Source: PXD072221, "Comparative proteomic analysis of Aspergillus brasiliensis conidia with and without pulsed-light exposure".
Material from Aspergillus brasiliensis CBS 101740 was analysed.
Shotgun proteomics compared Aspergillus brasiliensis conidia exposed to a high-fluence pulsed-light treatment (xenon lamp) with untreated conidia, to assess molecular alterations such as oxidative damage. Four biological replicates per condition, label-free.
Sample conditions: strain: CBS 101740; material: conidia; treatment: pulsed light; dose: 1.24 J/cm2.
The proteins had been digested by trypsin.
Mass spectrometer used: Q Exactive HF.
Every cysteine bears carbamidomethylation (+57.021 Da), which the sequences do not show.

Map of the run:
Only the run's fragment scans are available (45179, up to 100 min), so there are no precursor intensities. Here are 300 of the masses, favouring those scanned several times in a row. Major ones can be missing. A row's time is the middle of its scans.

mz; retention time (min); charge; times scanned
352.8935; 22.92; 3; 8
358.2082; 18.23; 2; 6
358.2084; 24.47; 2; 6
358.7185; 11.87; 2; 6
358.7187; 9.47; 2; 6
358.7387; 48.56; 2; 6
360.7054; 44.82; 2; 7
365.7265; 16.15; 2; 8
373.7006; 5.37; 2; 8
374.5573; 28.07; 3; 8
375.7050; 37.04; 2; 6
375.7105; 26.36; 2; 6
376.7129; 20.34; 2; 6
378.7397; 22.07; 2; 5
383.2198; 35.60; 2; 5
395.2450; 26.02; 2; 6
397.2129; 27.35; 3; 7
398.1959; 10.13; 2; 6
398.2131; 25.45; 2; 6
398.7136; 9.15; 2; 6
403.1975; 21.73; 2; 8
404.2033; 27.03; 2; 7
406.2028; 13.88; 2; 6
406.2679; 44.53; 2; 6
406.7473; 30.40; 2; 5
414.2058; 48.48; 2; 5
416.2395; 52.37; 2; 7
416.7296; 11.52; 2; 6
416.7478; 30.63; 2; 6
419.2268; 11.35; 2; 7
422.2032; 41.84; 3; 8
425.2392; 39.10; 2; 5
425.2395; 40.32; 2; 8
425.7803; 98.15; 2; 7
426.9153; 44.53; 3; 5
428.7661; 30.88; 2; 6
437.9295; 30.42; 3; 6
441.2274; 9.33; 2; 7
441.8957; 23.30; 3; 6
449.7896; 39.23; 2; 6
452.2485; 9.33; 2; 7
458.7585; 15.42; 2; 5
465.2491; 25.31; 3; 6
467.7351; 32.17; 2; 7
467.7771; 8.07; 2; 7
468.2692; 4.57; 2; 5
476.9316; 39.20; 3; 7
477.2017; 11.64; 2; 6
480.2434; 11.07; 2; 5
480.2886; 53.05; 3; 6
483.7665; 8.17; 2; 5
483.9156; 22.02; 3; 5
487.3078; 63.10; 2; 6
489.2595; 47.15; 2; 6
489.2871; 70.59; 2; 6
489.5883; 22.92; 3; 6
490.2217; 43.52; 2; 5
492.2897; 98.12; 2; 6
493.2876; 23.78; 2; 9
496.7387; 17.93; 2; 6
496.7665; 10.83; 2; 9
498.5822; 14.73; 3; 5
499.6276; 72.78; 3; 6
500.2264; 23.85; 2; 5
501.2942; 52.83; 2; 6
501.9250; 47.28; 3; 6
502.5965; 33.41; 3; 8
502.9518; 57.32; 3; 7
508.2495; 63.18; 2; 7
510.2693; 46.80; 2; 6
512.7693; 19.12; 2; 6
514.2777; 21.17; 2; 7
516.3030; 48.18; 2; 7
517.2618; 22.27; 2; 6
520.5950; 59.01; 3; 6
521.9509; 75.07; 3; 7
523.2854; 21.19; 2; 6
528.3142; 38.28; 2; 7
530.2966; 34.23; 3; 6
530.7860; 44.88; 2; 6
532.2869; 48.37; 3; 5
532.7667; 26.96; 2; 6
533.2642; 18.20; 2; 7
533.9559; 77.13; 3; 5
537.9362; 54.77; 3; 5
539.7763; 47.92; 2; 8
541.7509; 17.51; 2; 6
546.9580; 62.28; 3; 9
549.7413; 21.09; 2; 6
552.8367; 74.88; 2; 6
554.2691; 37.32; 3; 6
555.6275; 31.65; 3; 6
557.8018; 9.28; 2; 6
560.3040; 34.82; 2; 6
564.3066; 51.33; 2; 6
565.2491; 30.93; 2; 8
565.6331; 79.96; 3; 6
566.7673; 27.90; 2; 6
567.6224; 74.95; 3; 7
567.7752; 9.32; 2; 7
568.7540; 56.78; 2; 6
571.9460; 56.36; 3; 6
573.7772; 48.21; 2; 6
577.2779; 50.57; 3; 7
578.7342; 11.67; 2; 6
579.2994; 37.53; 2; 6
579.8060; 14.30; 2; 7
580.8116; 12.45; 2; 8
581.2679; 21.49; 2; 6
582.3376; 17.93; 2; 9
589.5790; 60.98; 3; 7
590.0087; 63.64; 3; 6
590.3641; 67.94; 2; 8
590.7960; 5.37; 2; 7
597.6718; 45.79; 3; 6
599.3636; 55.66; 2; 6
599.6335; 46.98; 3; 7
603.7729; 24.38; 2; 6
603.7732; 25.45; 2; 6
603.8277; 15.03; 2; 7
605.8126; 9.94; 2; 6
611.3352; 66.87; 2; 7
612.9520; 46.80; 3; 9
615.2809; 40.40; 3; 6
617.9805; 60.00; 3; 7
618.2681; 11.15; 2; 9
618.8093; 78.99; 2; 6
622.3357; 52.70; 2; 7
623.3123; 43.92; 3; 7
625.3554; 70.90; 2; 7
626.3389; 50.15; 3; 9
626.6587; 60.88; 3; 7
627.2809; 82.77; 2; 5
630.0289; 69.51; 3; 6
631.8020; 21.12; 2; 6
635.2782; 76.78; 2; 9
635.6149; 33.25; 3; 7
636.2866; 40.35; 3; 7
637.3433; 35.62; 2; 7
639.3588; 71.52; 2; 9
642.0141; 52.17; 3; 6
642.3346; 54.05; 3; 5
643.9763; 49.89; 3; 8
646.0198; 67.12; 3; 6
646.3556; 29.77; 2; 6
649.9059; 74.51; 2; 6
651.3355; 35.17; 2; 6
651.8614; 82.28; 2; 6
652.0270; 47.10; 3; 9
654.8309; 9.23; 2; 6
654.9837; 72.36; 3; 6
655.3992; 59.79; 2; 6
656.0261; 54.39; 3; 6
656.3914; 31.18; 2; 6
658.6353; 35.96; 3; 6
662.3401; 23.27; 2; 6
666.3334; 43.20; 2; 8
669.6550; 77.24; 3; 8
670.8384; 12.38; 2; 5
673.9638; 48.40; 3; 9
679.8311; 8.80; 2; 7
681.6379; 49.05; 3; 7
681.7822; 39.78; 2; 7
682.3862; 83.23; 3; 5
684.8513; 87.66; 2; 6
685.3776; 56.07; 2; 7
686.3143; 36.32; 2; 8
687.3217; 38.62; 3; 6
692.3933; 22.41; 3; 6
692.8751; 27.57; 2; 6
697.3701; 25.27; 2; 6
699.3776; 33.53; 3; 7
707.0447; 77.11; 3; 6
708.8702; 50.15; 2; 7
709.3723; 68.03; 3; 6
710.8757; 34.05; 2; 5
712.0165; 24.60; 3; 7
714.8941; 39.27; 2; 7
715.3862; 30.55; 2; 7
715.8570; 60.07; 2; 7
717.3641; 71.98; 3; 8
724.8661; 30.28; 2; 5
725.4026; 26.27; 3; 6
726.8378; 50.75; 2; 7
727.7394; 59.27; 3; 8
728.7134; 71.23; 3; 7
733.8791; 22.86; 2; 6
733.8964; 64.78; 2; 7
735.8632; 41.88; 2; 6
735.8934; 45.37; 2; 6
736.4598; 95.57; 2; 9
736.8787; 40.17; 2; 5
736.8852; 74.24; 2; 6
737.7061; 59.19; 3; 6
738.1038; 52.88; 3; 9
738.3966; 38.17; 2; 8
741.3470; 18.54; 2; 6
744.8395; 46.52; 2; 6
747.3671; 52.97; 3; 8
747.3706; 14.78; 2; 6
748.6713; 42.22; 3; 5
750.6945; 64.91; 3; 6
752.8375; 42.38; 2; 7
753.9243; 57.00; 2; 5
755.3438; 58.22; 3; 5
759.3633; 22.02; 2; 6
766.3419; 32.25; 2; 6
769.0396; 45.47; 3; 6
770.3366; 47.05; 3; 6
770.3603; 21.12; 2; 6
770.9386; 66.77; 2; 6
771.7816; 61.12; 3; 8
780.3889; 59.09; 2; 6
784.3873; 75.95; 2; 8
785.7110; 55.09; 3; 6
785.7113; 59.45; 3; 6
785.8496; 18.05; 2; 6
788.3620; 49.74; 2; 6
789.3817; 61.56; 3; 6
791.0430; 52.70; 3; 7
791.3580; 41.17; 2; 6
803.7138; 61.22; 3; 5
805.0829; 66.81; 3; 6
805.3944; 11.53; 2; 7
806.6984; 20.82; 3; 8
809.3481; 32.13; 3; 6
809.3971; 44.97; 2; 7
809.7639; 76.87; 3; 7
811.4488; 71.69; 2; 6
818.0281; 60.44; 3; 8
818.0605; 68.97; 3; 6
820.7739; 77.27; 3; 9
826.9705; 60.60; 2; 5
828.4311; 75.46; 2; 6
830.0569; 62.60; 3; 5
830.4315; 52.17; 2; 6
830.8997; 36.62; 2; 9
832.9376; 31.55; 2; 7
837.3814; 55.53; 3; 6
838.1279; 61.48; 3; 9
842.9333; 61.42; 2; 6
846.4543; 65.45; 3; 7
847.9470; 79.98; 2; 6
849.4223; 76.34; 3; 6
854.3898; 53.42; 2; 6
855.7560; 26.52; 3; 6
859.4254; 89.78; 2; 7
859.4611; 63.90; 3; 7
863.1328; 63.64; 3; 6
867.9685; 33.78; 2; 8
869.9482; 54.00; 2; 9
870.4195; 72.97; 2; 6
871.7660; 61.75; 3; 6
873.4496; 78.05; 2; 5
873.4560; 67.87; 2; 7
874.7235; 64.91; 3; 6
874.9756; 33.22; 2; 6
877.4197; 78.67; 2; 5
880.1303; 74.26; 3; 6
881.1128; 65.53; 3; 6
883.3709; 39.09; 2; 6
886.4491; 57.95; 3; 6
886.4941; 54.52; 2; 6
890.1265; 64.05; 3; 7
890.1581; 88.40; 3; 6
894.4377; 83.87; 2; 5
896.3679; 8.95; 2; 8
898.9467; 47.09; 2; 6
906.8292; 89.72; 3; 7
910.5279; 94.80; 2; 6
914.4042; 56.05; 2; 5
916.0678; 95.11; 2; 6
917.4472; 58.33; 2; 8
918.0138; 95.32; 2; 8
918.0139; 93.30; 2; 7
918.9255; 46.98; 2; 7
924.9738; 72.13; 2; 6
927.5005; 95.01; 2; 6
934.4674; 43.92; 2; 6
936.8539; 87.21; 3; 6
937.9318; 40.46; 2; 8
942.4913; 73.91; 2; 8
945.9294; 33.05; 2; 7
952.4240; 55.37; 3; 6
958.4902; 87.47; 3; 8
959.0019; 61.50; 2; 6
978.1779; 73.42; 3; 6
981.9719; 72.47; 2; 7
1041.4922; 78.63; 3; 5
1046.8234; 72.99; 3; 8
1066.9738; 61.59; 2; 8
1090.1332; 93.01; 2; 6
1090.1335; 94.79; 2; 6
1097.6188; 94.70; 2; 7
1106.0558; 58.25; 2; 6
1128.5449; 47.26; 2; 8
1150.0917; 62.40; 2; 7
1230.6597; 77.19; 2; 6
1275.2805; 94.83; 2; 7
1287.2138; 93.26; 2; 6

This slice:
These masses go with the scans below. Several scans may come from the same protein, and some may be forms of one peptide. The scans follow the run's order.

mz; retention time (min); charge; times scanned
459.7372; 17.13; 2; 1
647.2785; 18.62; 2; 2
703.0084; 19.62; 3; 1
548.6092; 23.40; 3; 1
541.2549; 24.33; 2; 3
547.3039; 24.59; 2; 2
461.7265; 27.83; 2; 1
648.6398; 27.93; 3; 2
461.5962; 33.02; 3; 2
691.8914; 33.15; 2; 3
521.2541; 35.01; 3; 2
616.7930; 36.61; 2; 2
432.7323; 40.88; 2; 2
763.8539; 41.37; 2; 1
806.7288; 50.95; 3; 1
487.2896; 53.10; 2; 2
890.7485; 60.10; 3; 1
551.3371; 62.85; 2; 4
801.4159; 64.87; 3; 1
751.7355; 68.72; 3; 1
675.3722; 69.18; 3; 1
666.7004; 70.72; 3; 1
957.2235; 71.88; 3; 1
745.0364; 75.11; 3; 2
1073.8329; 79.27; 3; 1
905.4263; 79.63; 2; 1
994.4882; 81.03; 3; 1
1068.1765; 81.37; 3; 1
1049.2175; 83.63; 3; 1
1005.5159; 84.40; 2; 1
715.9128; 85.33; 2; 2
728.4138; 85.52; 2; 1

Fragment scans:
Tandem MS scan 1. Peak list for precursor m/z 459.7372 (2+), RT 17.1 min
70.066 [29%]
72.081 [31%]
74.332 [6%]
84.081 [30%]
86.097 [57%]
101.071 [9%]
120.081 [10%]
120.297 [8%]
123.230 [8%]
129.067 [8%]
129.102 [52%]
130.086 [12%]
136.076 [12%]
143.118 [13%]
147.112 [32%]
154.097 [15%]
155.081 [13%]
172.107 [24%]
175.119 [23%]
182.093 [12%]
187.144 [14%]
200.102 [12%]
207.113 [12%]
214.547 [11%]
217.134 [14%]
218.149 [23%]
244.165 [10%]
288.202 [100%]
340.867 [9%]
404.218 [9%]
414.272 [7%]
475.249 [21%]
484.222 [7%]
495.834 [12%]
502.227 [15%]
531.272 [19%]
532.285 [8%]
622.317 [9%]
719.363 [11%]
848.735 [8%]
Fragment annotation:
- y1 +K, 147.112
- y2 +A, 218.149
- y5 +AAD, 475.249
- y6 +F, 622.317
- y7 +P, 719.363
- b2 +QA, 200.102
- y1-H2O, 129.102
- y1-NH3, 130.086
- b2-H2O, 182.093
- a1, 101.071
- a2, 172.107
- internal PFAAD, 502.227
- immonium P, 70.066
- immonium K-NH3, 84.081
- immonium F, 120.081
Call: QAPFAADAK
Posterior probability: 99%
Also possible: nothing close

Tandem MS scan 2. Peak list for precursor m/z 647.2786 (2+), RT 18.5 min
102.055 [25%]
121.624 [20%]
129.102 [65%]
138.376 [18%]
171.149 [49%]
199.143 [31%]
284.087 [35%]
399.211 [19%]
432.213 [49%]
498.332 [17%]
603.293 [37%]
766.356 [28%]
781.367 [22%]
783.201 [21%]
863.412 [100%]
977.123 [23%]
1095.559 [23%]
Fragment annotation:
- y3 +HSR, 399.211
- y5 +GF, 603.293
- y6 +Y, 766.356
- y7 +P, 863.412
- y7 2+, 432.213
- b3-H2O, 284.087
- a1, 102.055
Call: EGDEPYGFHSR
Posterior probability: 90%
Also possible: nothing close

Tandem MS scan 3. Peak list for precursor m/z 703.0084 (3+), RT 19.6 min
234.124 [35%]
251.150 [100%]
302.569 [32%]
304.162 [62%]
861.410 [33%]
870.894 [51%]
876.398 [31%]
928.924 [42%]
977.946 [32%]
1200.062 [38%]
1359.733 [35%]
Fragment annotation:
- y2 +ER, 304.162
- y7, 876.398
- y17 2+, 928.924
- b2 +IH, 251.150
- y16-NH3 2+, 870.894
Call: IHVQGSSANVTHTINEDER
Posterior probability: 60%
Also possible: nothing close

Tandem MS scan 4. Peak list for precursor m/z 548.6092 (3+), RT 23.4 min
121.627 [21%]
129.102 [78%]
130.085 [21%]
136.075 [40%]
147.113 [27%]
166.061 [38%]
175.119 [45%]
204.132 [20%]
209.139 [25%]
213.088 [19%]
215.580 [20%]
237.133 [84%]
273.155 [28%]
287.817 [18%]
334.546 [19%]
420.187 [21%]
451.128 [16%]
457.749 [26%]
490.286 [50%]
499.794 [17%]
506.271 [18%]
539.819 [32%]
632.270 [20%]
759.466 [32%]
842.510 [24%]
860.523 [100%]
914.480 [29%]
Fragment annotation:
- y1 +K, 147.113
- y9, 914.480
- y9 2+, 457.749
- y10 2+ +P, 506.271
- b3 +GSK, 273.155
- b4 +M[+15.9949], 420.187
- b6 +PD, 632.270
- y1-H2O, 129.102
- y1-NH3, 130.085
Call: GSKM[+15.9949]PDPPGEVGNLTK at M+1
Posterior probability: 90%
Also possible: nothing close

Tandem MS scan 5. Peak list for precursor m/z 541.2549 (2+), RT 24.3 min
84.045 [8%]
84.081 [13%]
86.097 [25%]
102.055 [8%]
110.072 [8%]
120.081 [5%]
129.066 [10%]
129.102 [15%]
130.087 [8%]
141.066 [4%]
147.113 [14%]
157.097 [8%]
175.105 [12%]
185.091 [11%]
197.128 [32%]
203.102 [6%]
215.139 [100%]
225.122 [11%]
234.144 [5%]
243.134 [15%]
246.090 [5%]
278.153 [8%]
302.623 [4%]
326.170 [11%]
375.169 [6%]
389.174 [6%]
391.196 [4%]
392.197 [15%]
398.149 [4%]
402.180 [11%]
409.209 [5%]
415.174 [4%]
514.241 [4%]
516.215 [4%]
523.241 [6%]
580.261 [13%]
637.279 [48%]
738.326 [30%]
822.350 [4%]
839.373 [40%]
Fragment annotation:
- y1 +K, 147.113
- y2 +M, 278.153
- y3 +N, 392.197
- y4 +M, 523.241
- y5 +G, 580.261
- y6 +G, 637.279
- y7 +T, 738.326
- y8 +T, 839.373
- b2 +EI, 243.134
- y1-H2O, 129.102
- y1-NH3, 130.087
- y3-NH3, 375.169
- y8-NH3, 822.350
- b2-H2O, 225.122
- b3-H2O, 326.170
- a1, 102.055
- a2, 215.139
- internal TT-H2O, 185.091
- internal TT, 203.102
- internal MN, 246.090
- immonium E-H2O, 84.045
- immonium K-NH3, 84.081
- immonium L/I, 86.097
Call: EITTGGMNMK
Posterior probability: 99%
Also possible: nothing close

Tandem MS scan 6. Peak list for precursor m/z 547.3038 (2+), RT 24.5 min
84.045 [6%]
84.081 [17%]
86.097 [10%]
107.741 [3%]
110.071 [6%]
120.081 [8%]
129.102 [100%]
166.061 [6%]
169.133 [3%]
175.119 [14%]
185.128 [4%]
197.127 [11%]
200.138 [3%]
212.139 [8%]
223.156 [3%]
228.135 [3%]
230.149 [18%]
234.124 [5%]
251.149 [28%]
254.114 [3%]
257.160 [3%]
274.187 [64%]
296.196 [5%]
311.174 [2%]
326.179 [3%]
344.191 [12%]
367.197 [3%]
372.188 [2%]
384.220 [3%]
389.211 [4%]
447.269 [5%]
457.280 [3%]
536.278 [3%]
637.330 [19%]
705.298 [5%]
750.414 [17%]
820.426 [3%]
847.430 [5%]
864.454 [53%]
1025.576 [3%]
Fragment annotation:
- y1 +R, 175.119
- y2 +V, 274.187
- y3 +D, 389.211
- y4 +F, 536.278
- y5 +T, 637.330
- y6 +L, 750.414
- y7 +N, 864.454
- b2 +TK, 230.149
- b3 +N, 344.191
- b4 +L, 457.280
- b7 +TFD, 820.426
- y2-NH3, 257.160
- y3-NH3, 372.188
- y6-NH3 2+, 367.197
- y7-NH3, 847.430
- b2-H2O, 212.139
- b3-H2O, 326.179
- internal NL-CO, 200.138
- internal NL, 228.135
- immonium K-NH3, 84.081
- immonium L/I, 86.097
- immonium F, 120.081
Call: TKNLTFDVR
Posterior probability: 99%
Also possible: nothing close

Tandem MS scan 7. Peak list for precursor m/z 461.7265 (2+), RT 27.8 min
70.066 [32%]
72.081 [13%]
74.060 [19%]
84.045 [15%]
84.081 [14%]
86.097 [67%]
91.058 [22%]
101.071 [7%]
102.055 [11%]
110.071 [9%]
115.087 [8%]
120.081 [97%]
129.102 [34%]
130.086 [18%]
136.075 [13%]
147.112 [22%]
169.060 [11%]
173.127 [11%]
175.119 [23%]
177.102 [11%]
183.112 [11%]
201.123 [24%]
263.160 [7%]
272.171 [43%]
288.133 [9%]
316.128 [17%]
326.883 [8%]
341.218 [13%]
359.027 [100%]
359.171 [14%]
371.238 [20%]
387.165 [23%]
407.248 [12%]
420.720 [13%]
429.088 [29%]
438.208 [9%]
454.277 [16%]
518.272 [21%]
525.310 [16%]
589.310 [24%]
Fragment annotation:
- y1 +R, 175.119
- y2 +P, 272.171
- y3 +V, 371.238
- y4 +M[+15.9949], 518.272
- y5 +A, 589.310
- y4-CH4SO, 454.277
- y5-CH4SO, 525.310
- b2-H2O, 169.060
- b3-H2O, 316.128
- b4-H2O, 387.165
- a1, 102.055
- immonium P, 70.066
- immonium V, 72.081
- immonium E-H2O, 84.045
- immonium F, 120.081
Call: EGFAM[+15.9949]VPR
Posterior probability: 99%
Also possible: nothing close

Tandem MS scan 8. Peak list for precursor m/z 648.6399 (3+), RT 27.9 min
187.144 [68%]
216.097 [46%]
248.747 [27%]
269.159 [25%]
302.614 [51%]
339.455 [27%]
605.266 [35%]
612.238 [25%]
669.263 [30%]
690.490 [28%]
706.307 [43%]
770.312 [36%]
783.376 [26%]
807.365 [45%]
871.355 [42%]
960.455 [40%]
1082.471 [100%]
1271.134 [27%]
Fragment annotation:
- y5, 612.238
- y6 +G, 669.263
- y7 +T, 770.312
- y8 +T, 871.355
- b3 +AGS, 216.097
- b10, 960.455
- y6-CH4SO, 605.266
Call: AGSVTDTAKEITTGGM[+15.9949]NM[+15.9949]K
Posterior probability: 90%
Also possible: nothing close

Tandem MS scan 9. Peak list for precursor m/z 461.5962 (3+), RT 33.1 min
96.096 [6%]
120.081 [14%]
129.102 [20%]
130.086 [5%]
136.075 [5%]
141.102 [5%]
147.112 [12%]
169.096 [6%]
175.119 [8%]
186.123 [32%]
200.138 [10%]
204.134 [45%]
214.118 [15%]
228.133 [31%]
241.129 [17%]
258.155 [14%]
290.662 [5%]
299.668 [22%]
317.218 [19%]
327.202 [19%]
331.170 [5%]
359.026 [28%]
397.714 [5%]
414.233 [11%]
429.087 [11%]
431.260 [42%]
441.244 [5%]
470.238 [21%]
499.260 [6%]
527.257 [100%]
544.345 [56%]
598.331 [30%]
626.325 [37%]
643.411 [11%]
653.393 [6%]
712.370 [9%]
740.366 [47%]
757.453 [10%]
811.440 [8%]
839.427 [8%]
Fragment annotation:
- y1 +K, 147.112
- y2 +G, 204.134
- y3 +I, 317.218
- y4 +N, 431.260
- y5 +I, 544.345
- y6 +V, 643.411
- y7 +N, 757.453
- b2 +TR, 258.155
- b4 +PD, 470.238
- b5 +G, 527.257
- b6 +V, 626.325
- b7 +N, 740.366
- b8 +V, 839.427
- y1-H2O, 129.102
- y1-NH3, 130.086
- y2-H2O, 186.123
- y4-NH3, 414.233
- b2-NH3, 241.129
- a5, 499.260
- a6, 598.331
- a7, 712.370
- a8, 811.440
- internal IN-CO, 200.138
- internal VN, 214.118
- internal IN, 228.133
- internal NVI, 327.202
- internal NVIN, 441.244
Call: TRPDGVNVINIGK
Posterior probability: 99%
Also possible: nothing close

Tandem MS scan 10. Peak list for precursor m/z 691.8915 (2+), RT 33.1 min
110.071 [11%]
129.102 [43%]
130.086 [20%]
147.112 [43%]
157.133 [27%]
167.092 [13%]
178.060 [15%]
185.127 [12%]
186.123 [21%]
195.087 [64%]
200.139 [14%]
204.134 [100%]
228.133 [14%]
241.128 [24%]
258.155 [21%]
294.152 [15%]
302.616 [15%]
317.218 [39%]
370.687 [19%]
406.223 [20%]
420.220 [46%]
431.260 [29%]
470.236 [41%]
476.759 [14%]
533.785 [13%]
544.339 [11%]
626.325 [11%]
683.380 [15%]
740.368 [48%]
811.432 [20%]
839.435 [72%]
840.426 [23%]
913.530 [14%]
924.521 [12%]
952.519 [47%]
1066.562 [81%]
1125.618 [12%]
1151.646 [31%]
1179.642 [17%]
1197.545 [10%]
Same neutral mass as scan 9, at another charge and at about the same time. Shared peaks include scan 9's b6, b7, b8, y1, y2, y3, y4 and y5.
Fragment annotation:
- y1 +K, 147.112
- y2 +G, 204.134
- y3 +I, 317.218
- y4 +N, 431.260
- y5 +I, 544.339
- y11, 1125.618
- b2 +TR, 258.155
- b4 +PD, 470.236
- b6 +GV, 626.325
- b7 +N, 740.368
- b7 2+, 370.687
- b8 +V, 839.435
- b8 2+, 420.220
- b9 +I, 952.519
- b9 2+, 476.759
- b10 +N, 1066.562
- b10 2+, 533.785
- b11 +I, 1179.642
- y1-H2O, 129.102
- y1-NH3, 130.086
- y2-H2O, 186.123
- b2-NH3, 241.128
- a9, 924.521
- a11, 1151.646
- precursor-NH3 2+, 683.380
- internal IN-CO, 200.139
- internal IN, 228.133
Call: TRPDGVNVINIGK
Posterior probability: 99%
Also possible: nothing close

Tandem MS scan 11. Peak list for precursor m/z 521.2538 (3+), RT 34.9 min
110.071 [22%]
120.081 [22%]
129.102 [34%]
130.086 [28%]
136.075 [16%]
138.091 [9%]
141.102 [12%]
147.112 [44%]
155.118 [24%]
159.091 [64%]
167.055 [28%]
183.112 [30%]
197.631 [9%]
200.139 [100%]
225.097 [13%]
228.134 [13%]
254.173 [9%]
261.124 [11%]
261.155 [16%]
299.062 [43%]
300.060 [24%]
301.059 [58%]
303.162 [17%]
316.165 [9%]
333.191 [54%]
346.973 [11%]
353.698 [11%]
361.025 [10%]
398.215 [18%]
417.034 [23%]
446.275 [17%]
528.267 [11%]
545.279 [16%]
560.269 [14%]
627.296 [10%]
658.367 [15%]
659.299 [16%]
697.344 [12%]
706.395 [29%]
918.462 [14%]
Fragment annotation:
- y1 +K, 147.112
- y2 +W, 333.191
- y3 +L, 446.275
- y5 +PY, 706.395
- y5 2+, 353.698
- y8 2+ +HM[+15.9949]E, 560.269
- b2 +NL, 228.134
- y1-H2O, 129.102
- y1-NH3, 130.086
- y2-NH3, 316.165
- y8-CH4SO 2+, 528.267
- y10-NH3 2+, 659.299
- a2, 200.139
- internal SH, 225.097
- internal PY, 261.124
- immonium H, 110.071
- immonium Y, 136.075
- immonium W, 159.091
Call: NLQSHM[+15.9949]EPYLWK
Posterior probability: 99%
Also possible: nothing close

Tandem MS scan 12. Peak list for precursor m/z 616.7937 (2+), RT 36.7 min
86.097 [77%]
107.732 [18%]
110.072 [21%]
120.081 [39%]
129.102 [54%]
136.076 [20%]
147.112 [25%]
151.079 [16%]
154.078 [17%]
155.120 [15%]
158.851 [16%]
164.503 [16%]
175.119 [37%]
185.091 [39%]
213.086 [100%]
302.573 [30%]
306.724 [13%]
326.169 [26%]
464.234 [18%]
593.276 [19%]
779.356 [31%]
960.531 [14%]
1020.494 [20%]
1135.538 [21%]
Fragment annotation:
- y1 +K, 147.112
- y4 +TSE, 464.234
- y5 +E, 593.276
- y6 +W, 779.356
- y8 +LQ, 1020.494
- b2 +PD, 213.086
- b3 +L, 326.169
- y1-H2O, 129.102
- a2, 185.091
- immonium L/I, 86.097
Call: PDLQWETSEK
Posterior probability: 99%
Also possible: nothing close

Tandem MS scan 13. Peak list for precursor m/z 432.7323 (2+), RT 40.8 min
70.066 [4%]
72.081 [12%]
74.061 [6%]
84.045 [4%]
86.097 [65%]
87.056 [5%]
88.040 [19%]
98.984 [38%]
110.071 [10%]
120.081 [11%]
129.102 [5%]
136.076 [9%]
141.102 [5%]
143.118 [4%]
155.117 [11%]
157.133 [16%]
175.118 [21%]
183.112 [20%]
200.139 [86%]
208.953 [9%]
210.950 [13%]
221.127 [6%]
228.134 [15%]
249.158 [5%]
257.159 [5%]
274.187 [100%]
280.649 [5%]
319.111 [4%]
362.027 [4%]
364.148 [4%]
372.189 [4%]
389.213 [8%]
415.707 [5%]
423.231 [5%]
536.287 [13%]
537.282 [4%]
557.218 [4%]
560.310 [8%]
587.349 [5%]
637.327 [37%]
Against scan 6, the neutral mass is about 229.14 Da lighter. Recurring here: scan 6's y1, y2, y3 and y5. Shifted by that mass: scan 6's b4 to 228.134 (b2 here).
Fragment annotation:
- y1 +R, 175.118
- y2 +V, 274.187
- y3 +D, 389.213
- y5 +TF, 637.327
- b2 +NL, 228.134
- y2-NH3, 257.159
- y3-NH3, 372.189
- a1, 87.056
- a2, 200.139
- internal TFD, 364.148
- immonium V, 72.081
- immonium T, 74.061
- immonium L/I, 86.097
- immonium D, 88.040
- immonium F, 120.081
Call: NLTFDVR
Posterior probability: 99%
Also possible: nothing close

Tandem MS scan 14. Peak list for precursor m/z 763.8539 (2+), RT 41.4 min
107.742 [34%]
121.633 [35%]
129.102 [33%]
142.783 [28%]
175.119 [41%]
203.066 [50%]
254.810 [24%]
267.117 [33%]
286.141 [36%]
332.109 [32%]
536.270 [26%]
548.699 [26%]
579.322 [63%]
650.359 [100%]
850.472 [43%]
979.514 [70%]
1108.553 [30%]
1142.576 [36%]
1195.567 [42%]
Fragment annotation:
- y1 +R, 175.119
- y4 +YLQ, 579.322
- y5 +A, 650.359
- y7 +TV, 850.472
- y8 +E, 979.514
- y9 +E, 1108.553
- b2 +SD, 203.066
- b3 +E, 332.109
Call: SDESEETVAYLQR
Posterior probability: 99%
Also possible: nothing close

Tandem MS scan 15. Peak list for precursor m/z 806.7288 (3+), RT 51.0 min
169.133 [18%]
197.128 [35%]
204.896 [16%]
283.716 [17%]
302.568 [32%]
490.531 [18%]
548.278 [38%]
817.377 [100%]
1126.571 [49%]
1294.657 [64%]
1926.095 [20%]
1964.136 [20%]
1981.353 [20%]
Fragment annotation:
- y6, 548.278
- y9 +PGN[+0.9840], 817.377
- y12 +PVL, 1126.571
- y14 +PA, 1294.657
- internal VP-CO, 169.133
- internal VP, 197.128
Call: FASM[+15.9949]QSQAASVPAPVLPGN[+0.9840]GAGTSR
Posterior probability: 60%
Also possible: nothing close

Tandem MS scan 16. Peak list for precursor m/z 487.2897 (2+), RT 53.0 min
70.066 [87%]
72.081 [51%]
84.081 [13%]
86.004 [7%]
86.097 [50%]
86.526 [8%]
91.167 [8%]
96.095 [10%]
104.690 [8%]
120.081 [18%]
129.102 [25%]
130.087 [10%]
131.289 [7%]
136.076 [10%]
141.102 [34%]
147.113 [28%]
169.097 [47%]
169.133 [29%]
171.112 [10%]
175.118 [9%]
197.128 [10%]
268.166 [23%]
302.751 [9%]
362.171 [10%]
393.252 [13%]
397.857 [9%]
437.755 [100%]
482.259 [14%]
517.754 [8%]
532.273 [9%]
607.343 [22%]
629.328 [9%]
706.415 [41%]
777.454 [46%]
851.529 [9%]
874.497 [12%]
Fragment annotation:
- y1 +K, 147.113
- y3 +FV, 393.252
- y5 +VD, 607.343
- y6 +V, 706.415
- y7 +A, 777.454
- y8 +P, 874.497
- y8 2+, 437.755
- b2 +VP, 197.128
- b3 +A, 268.166
- y1-H2O, 129.102
- y1-NH3, 130.087
- a2, 169.133
- internal PA-CO, 141.102
- internal PA, 169.097
- internal AV, 171.112
- internal VDF, 362.171
- internal PAVVD, 482.259
- internal PAVVDF, 629.328
- immonium P, 70.066
- immonium V, 72.081
- immonium K-NH3, 84.081
- immonium F, 120.081
Call: VPAVVDFVK
Posterior probability: 99%
Also possible: nothing close

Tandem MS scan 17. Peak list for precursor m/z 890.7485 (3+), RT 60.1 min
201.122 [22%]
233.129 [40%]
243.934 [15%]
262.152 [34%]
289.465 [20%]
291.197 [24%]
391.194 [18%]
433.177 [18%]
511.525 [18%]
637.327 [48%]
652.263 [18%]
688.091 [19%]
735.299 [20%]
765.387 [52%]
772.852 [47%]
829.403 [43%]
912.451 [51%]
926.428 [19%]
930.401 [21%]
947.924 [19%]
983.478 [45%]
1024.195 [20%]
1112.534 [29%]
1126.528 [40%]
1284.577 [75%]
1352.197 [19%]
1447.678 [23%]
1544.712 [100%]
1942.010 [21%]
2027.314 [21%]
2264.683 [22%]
Fragment annotation:
- y2 +SR, 262.152
- y3 +E, 391.194
- y5 +FV, 637.327
- y6 +Q, 765.387
- y7 +F, 912.451
- y8 +A, 983.478
- y9 +E, 1112.534
- y11 +GD, 1284.577
- y13 +PY, 1544.712
- y13 2+, 772.852
- b2 +VT, 201.122
- b8, 829.403
- b11 +PAE, 1126.528
Call: VTADGKEQPAEPYGDEAFQFVESR
Posterior probability: 90%
Also possible: nothing close

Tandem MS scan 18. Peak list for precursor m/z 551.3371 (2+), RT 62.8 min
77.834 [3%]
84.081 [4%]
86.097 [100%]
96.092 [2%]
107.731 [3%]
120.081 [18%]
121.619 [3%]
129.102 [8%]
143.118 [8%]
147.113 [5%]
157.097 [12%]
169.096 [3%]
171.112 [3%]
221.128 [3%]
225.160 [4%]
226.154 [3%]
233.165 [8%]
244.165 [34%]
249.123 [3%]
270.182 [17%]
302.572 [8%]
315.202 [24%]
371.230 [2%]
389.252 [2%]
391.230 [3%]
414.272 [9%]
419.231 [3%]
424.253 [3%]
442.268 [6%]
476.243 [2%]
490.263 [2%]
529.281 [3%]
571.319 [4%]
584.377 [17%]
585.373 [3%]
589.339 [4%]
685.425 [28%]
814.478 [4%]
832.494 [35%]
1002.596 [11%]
Fragment annotation:
- y1 +K, 147.113
- y2 +P, 244.165
- y3 +A, 315.202
- y4 +V, 414.272
- y6 +GL, 584.377
- y7 +T, 685.425
- y8 +F, 832.494
- y10 +GI, 1002.596
- b2 +VG, 157.097
- b3 +I, 270.182
- y2-H2O, 226.154
- y8-H2O, 814.478
- a2, 129.102
- internal GI-CO, 143.118
- internal AP, 169.096
- internal GI, 171.112
- internal FT-CO, 221.128
- internal FT, 249.123
- internal TGLV, 371.230
- internal GIFT, 419.231
- immonium K-NH3, 84.081
- immonium L/I, 86.097
- immonium F, 120.081
Call: VGIFTGLVAPK
Posterior probability: 99%
Also possible: nothing close

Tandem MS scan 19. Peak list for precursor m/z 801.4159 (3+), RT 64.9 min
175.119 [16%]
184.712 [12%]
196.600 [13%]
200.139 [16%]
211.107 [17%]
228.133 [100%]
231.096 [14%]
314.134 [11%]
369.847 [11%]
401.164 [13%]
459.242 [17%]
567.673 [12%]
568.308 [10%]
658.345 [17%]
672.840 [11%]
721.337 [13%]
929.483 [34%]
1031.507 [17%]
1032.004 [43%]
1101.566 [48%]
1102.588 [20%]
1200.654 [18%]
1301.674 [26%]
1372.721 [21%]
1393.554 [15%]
Fragment annotation:
- y1 +R, 175.119
- y3 +HF, 459.242
- y5 +AQ, 658.345
- y8 +SAL, 929.483
- y10 +TA, 1101.566
- y11 +V, 1200.654
- y13 +AT, 1372.721
- y20 2+, 1031.507
- b2 +IN, 228.133
- b13, 1301.674
- b2-NH3, 211.107
- b21-H2O 2+, 1032.004
- a2, 200.139
- internal PSE, 314.134
- internal PSES, 401.164
Call: INLPSESSTTATVTASALAQHFR
Posterior probability: 90%
Also possible: nothing close

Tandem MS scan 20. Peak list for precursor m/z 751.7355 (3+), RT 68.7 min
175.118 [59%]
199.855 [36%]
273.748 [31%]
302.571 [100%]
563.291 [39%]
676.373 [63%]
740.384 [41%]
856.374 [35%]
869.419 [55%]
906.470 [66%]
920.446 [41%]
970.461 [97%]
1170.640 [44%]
Fragment annotation:
- y1 +R, 175.118
- y7, 869.419
- y8 +T, 970.461
- b12, 1170.640
- y5-CH4SO, 563.291
- y6-CH4SO, 676.373
Call: VKVQQIGTGTSALTELM[+15.9949]SAFR
Posterior probability: 90%
Also possible: nothing close

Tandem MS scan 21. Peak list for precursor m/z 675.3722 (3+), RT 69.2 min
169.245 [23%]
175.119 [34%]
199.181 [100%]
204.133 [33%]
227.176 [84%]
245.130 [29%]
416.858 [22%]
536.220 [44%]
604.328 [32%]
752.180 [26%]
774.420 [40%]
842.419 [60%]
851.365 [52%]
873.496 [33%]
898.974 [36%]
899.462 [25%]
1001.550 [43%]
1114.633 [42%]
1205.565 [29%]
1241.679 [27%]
Fragment annotation:
- y1 +R, 175.119
- y6, 604.328
- y8 +VA, 774.420
- y9 +V, 873.496
- y10 +Q, 1001.550
- y11 +L, 1114.633
- y16 2+, 842.419
- y17 2+ +L, 898.974
- b2 +LL, 227.176
- a2, 199.181
Call: LLLSSEEHLQVVAAMAGVR at M+1
Posterior probability: 90%
Also possible: nothing close

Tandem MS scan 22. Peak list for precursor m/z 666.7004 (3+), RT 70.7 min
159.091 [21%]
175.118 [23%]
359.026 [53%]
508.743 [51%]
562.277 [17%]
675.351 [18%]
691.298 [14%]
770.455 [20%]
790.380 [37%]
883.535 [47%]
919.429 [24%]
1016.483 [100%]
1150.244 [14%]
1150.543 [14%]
Fragment annotation:
- y1 +R, 175.118
- y4 +CQV, 562.277
- y5 +I, 675.351
- y6 +D, 790.380
- y7 +E, 919.429
- y8 +P, 1016.483
- y8 2+, 508.743
- b7, 770.455
- b8 +L, 883.535
- immonium W, 159.091
Call: KLGATIWLVPEDICQVR
Posterior probability: 99%
Also possible: nothing close

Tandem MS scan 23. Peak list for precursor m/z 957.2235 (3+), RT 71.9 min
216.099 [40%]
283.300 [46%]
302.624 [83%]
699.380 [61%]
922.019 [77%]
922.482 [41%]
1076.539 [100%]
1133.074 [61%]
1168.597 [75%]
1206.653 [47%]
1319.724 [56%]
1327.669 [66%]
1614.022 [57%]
Fragment annotation:
- y7, 699.380
- y12, 1206.653
- y13 +I, 1319.724
- y18 2+, 922.019
Call: KVQVSLLGVTPQGQLIASVLHPNGNVAK at M+2
Posterior probability: 60%
Also possible: nothing close

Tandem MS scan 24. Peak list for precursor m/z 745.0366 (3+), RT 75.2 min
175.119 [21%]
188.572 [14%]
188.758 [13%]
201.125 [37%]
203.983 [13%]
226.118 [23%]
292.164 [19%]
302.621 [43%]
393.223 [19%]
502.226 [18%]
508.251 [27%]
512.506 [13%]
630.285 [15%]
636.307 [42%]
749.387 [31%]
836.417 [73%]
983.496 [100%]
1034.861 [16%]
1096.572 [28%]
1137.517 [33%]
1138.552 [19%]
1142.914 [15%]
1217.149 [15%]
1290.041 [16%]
Fragment annotation:
- y1 +R, 175.119
- y3 +AF, 393.223
- y4 +D, 508.251
- y5 +Q, 636.307
- y6 +L, 749.387
- y7 +S, 836.417
- y8 +F, 983.496
- y9 +I, 1096.572
- b2 +KY, 292.164
- b9, 1137.517
- internal SL, 201.125
- internal PQ, 226.118
- internal PQFE, 502.226
- internal PQFEQ, 630.285
Call: KYPQFEQSEIFSLQDAFR
Posterior probability: 99%
Also possible: nothing close

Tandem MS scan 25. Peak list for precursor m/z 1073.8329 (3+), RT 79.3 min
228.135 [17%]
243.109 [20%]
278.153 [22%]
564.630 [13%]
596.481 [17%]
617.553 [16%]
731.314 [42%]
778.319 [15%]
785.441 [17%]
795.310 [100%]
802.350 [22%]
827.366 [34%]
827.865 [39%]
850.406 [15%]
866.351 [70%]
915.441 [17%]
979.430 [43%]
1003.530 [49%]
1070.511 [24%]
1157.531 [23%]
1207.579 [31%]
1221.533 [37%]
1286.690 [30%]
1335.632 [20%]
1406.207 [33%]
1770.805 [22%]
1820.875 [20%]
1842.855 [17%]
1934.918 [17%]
Fragment annotation:
- y6, 795.310
- y7 +A, 866.351
- y8 +L, 979.430
- y10 +NQ, 1221.533
- y23 2+, 1335.632
- b8, 850.406
- y6-CH4SO, 731.314
- y7-CH4SO, 802.350
- y8-CH4SO, 915.441
- y10-CH4SO, 1157.531
- b15-H2O 2+, 827.865
Call: VTNFSSDVKDAEN[+0.9840]YTVLLNQLAPEM[+15.9949]CSR at M+1
Posterior probability: 40%
Also possible: VTNFSSDVKDAENYTVLLNQLAPEM[+15.9949]CSR at M+2 (10%); VTN[+0.9840]FSSDVKDAENYTVLLNQLAPEM[+15.9949]CSR at M+1 (5%)

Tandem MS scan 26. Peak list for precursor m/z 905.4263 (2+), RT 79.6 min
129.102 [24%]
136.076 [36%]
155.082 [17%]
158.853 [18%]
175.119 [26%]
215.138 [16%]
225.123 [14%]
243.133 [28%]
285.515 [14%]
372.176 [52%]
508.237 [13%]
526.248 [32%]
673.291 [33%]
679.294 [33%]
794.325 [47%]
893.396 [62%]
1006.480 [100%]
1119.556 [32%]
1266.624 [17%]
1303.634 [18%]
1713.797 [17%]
Fragment annotation:
- y1 +R, 175.119
- y6, 679.294
- y7 +D, 794.325
- y8 +V, 893.396
- y9 +I, 1006.480
- y10 +I, 1119.556
- b2 +[+42.0106]-SL, 243.133
- b3 +E, 372.176
- b2-H2O, 225.123
- b5-H2O, 526.248
- b6-H2O, 673.291
- a2, 215.138
Call: [+42.0106]-SLEATM[+15.9949]IIVDNSESSR
Posterior probability: 99%
Also possible: nothing close

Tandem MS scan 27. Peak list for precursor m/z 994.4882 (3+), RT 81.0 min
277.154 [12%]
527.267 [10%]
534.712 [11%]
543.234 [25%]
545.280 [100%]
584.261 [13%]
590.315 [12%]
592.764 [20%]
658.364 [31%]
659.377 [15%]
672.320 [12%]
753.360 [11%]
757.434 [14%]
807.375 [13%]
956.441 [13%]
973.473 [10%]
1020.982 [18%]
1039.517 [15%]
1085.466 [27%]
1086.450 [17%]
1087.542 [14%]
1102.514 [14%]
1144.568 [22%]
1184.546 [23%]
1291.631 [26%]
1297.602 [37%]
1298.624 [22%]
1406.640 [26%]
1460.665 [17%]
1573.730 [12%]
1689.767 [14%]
Fragment annotation:
- y4, 545.280
- y5 +L, 658.364
- y6 +V, 757.434
- y9 +NSE, 1087.542
- y10 +G, 1144.568
- y11 +F, 1291.631
- y12 +D, 1406.640
- b9, 1085.466
- b9 2+, 543.234
- b10 2+ +V, 592.764
- b11 +L, 1297.602
- b12 +Y, 1460.665
- b13 +I, 1573.730
- y4-H2O, 527.267
- y18-NH3 2+, 1039.517
- b9-NH3 2+, 534.712
- b10-NH3 2+, 584.261
- internal LY, 277.154
Call: NDRENQQAEVLYIDFGNSEVLPWSR at M+2
Posterior probability: 90%
Also possible: nothing close

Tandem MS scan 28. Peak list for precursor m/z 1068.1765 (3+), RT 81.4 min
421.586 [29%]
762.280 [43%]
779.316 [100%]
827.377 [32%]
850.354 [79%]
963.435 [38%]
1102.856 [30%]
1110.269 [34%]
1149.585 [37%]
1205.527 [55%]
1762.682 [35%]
Fragment annotation:
- y6, 779.316
- y7 +A, 850.354
- y8 +L, 963.435
- y10 +NQ, 1205.527
- y6-NH3, 762.280
- b15-H2O 2+, 827.377
Call: VTNFSSDVKDAENYTVLLNQLAPEMCSR at M+1
Posterior probability: 40%
Also possible: VTNFSSDVKDAEN[+0.9840]YTVLLNQLAPEMCSR (10%); VTN[+0.9840]FSSDVKDAENYTVLLNQLAPEMCSR (10%)

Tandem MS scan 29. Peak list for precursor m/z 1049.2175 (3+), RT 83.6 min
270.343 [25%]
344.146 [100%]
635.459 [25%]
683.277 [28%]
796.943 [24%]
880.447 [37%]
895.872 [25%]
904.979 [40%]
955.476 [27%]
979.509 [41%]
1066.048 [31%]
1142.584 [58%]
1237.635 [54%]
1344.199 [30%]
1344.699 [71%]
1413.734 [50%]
Fragment annotation:
- y7, 880.447
- y8 +V, 979.509
- y9 +Y, 1142.584
- y24 2+, 1344.199
- b3 +DVE, 344.146
- b13, 1413.734
- y10-H2O, 1237.635
- y24 2+ M+1, 1344.699
Call: DVEIDVETIDKVGGFIGTLYVNKENFTK at M+2
Posterior probability: 60%
Also possible: nothing close

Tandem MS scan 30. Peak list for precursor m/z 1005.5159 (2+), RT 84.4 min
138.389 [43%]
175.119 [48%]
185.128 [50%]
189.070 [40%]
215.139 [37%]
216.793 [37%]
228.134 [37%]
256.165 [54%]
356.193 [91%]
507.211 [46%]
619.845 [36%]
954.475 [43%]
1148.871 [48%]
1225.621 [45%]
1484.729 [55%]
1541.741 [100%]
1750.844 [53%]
Fragment annotation:
- y1 +R, 175.119
- y8, 954.475
- y11 +SAL, 1225.621
- y14 +TGT, 1484.729
- y15 +G, 1541.741
- b2 +VQ, 228.134
- b3 +Q, 356.193
- internal AL, 185.128
- internal LT, 215.139
Call: VQQIGTGTSALTELMSAFR
Posterior probability: 90%
Also possible: nothing close

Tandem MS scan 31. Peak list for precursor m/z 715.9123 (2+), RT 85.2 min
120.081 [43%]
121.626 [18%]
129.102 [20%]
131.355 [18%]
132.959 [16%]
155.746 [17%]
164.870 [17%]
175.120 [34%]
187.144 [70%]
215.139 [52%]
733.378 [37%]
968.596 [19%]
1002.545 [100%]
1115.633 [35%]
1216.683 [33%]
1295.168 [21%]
Fragment annotation:
- y1 +R, 175.120
- y5, 733.378
- y8 +GLV, 1002.545
- y9 +L, 1115.633
- y10 +T, 1216.683
- b2 +TL, 215.139
- a2, 187.144
Call: TLTLGLVWQLMR
Posterior probability: 90%
Also possible: nothing close

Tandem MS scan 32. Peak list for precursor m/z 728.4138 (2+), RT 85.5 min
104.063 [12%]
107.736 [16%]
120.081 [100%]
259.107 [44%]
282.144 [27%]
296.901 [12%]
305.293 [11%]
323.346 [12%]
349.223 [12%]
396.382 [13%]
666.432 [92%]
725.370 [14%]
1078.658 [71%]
Fragment annotation:
- y6, 666.432
- y10, 1078.658
- b2-H2O, 259.107
- immonium F, 120.081
Call: [+42.0106]-SFTPTTLPALPLR
Posterior probability: 60%
Also possible: nothing close

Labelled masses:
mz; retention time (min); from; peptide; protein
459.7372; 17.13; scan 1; QAPFAADAK; Probable endonuclease LCL3 (A0A1L9ULF2)
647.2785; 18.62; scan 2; EGDEPYGFHSR; Probable endonuclease LCL3 (A0A1L9ULF2)
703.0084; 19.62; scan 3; IHVQGSSANVTHTINEDER (uncertain); Fimbrin (A0A1L9U7G7), if the peptide is right
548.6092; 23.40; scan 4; GSKM[+15.9949]PDPPGEVGNLTK at M+1; Uncharacterized protein (A0A1L9UV60)
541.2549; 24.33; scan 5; EITTGGMNMK; Uncharacterized protein (A0A1L9UV60)
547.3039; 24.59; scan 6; TKNLTFDVR; Zn(2)-C6 fungal-type domain-containing protein (A0A1L9UB47)
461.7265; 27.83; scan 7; EGFAM[+15.9949]VPR; Probable endonuclease LCL3 (A0A1L9ULF2)
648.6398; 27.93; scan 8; AGSVTDTAKEITTGGM[+15.9949]NM[+15.9949]K; Uncharacterized protein (A0A1L9UV60)
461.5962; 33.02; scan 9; TRPDGVNVINIGK; RPS0
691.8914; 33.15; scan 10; TRPDGVNVINIGK; RPS0
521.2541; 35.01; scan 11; NLQSHM[+15.9949]EPYLWK; RPS0
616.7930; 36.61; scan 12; PDLQWETSEK; Uncharacterized protein (A0A1L9UV60)
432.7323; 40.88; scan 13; NLTFDVR; Zn(2)-C6 fungal-type domain-containing protein (A0A1L9UB47)
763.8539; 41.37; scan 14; SDESEETVAYLQR; Probable endonuclease LCL3 (A0A1L9ULF2)
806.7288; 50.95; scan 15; FASM[+15.9949]QSQAASVPAPVLPGN[+0.9840]GAGTSR (uncertain); Fimbrin (A0A1L9U7G7), if the peptide is right
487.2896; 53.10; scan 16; VPAVVDFVK; Probable endonuclease LCL3 (A0A1L9ULF2)
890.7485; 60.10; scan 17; VTADGKEQPAEPYGDEAFQFVESR; Probable endonuclease LCL3 (A0A1L9ULF2)
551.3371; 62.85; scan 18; VGIFTGLVAPK; Probable endonuclease LCL3 (A0A1L9ULF2)
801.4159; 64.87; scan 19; INLPSESSTTATVTASALAQHFR; SnoaL-like domain-containing protein (A0A1L9UGU8)
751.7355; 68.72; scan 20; VKVQQIGTGTSALTELM[+15.9949]SAFR; Probable endonuclease LCL3 (A0A1L9ULF2)
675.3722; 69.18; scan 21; LLLSSEEHLQVVAAMAGVR at M+1; Probable endonuclease LCL3 (A0A1L9ULF2)
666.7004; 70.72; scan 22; KLGATIWLVPEDICQVR; Fimbrin (A0A1L9U7G7)
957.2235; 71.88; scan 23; KVQVSLLGVTPQGQLIASVLHPNGNVAK at M+2 (uncertain); Probable endonuclease LCL3 (A0A1L9ULF2), if the peptide is right
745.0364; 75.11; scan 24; KYPQFEQSEIFSLQDAFR; Fimbrin (A0A1L9U7G7)
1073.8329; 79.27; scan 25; VTNFSSDVKDAEN[+0.9840]YTVLLNQLAPEM[+15.9949]CSR at M+1 (only a guess); Fimbrin (A0A1L9U7G7), if the peptide is right
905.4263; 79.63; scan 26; [+42.0106]-SLEATM[+15.9949]IIVDNSESSR; VWFA domain-containing protein (A0A1L9UBC7)
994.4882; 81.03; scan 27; NDRENQQAEVLYIDFGNSEVLPWSR at M+2; Probable endonuclease LCL3 (A0A1L9ULF2)
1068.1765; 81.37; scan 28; VTNFSSDVKDAENYTVLLNQLAPEMCSR at M+1 (only a guess); Fimbrin (A0A1L9U7G7), if the peptide is right
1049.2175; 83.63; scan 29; DVEIDVETIDKVGGFIGTLYVNKENFTK at M+2 (uncertain); Probable endonuclease LCL3 (A0A1L9ULF2), if the peptide is right
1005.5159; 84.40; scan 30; VQQIGTGTSALTELMSAFR; Probable endonuclease LCL3 (A0A1L9ULF2)
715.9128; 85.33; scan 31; TLTLGLVWQLMR; Fimbrin (A0A1L9U7G7)
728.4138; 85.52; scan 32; [+42.0106]-SFTPTTLPALPLR (uncertain); SnoaL-like domain-containing protein (A0A1L9UGU8), if the peptide is right

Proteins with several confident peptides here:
- Scans 1, 2, 7, 14, 16, 17, 18, 20, 21, 27 and 30: 11 peptides of Probable endonuclease LCL3 (ASPBRDRAFT_124683, A0A1L9ULF2). These scans cover residues 43-53, 113-125, 187-205, 212-235, 304-314, 361-369, 487-495, 665-685, 725-749 and 837-844 of its 883 residues. Scans 23 and 29 may belong here too.
- Scans 4, 5, 8 and 12: 4 peptides of Uncharacterized protein (ASPBRDRAFT_191808, A0A1L9UV60). These scans cover residues 96-111, 128-146 and 150-159 of its 192 residues.
- Scans 6 and 13: 2 peptides of Zn(2)-C6 fungal-type domain-containing protein (ASPBRDRAFT_57409, A0A1L9UB47). These scans cover residues 2-10 of its 743 residues.
- Scans 9, 10 and 11: 2 peptides of Small ribosomal subunit protein uS2 (RPS0, A0A1L9UW38). These scans cover residues 31-55 of its 298 residues.
- Scans 22, 24 and 31: 3 peptides of Fimbrin (ASPBRDRAFT_59044, A0A1L9U7G7). These scans cover residues 12-29, 507-518 and 612-628 of its 647 residues. Scans 3, 15, 25 and 28 may belong here too.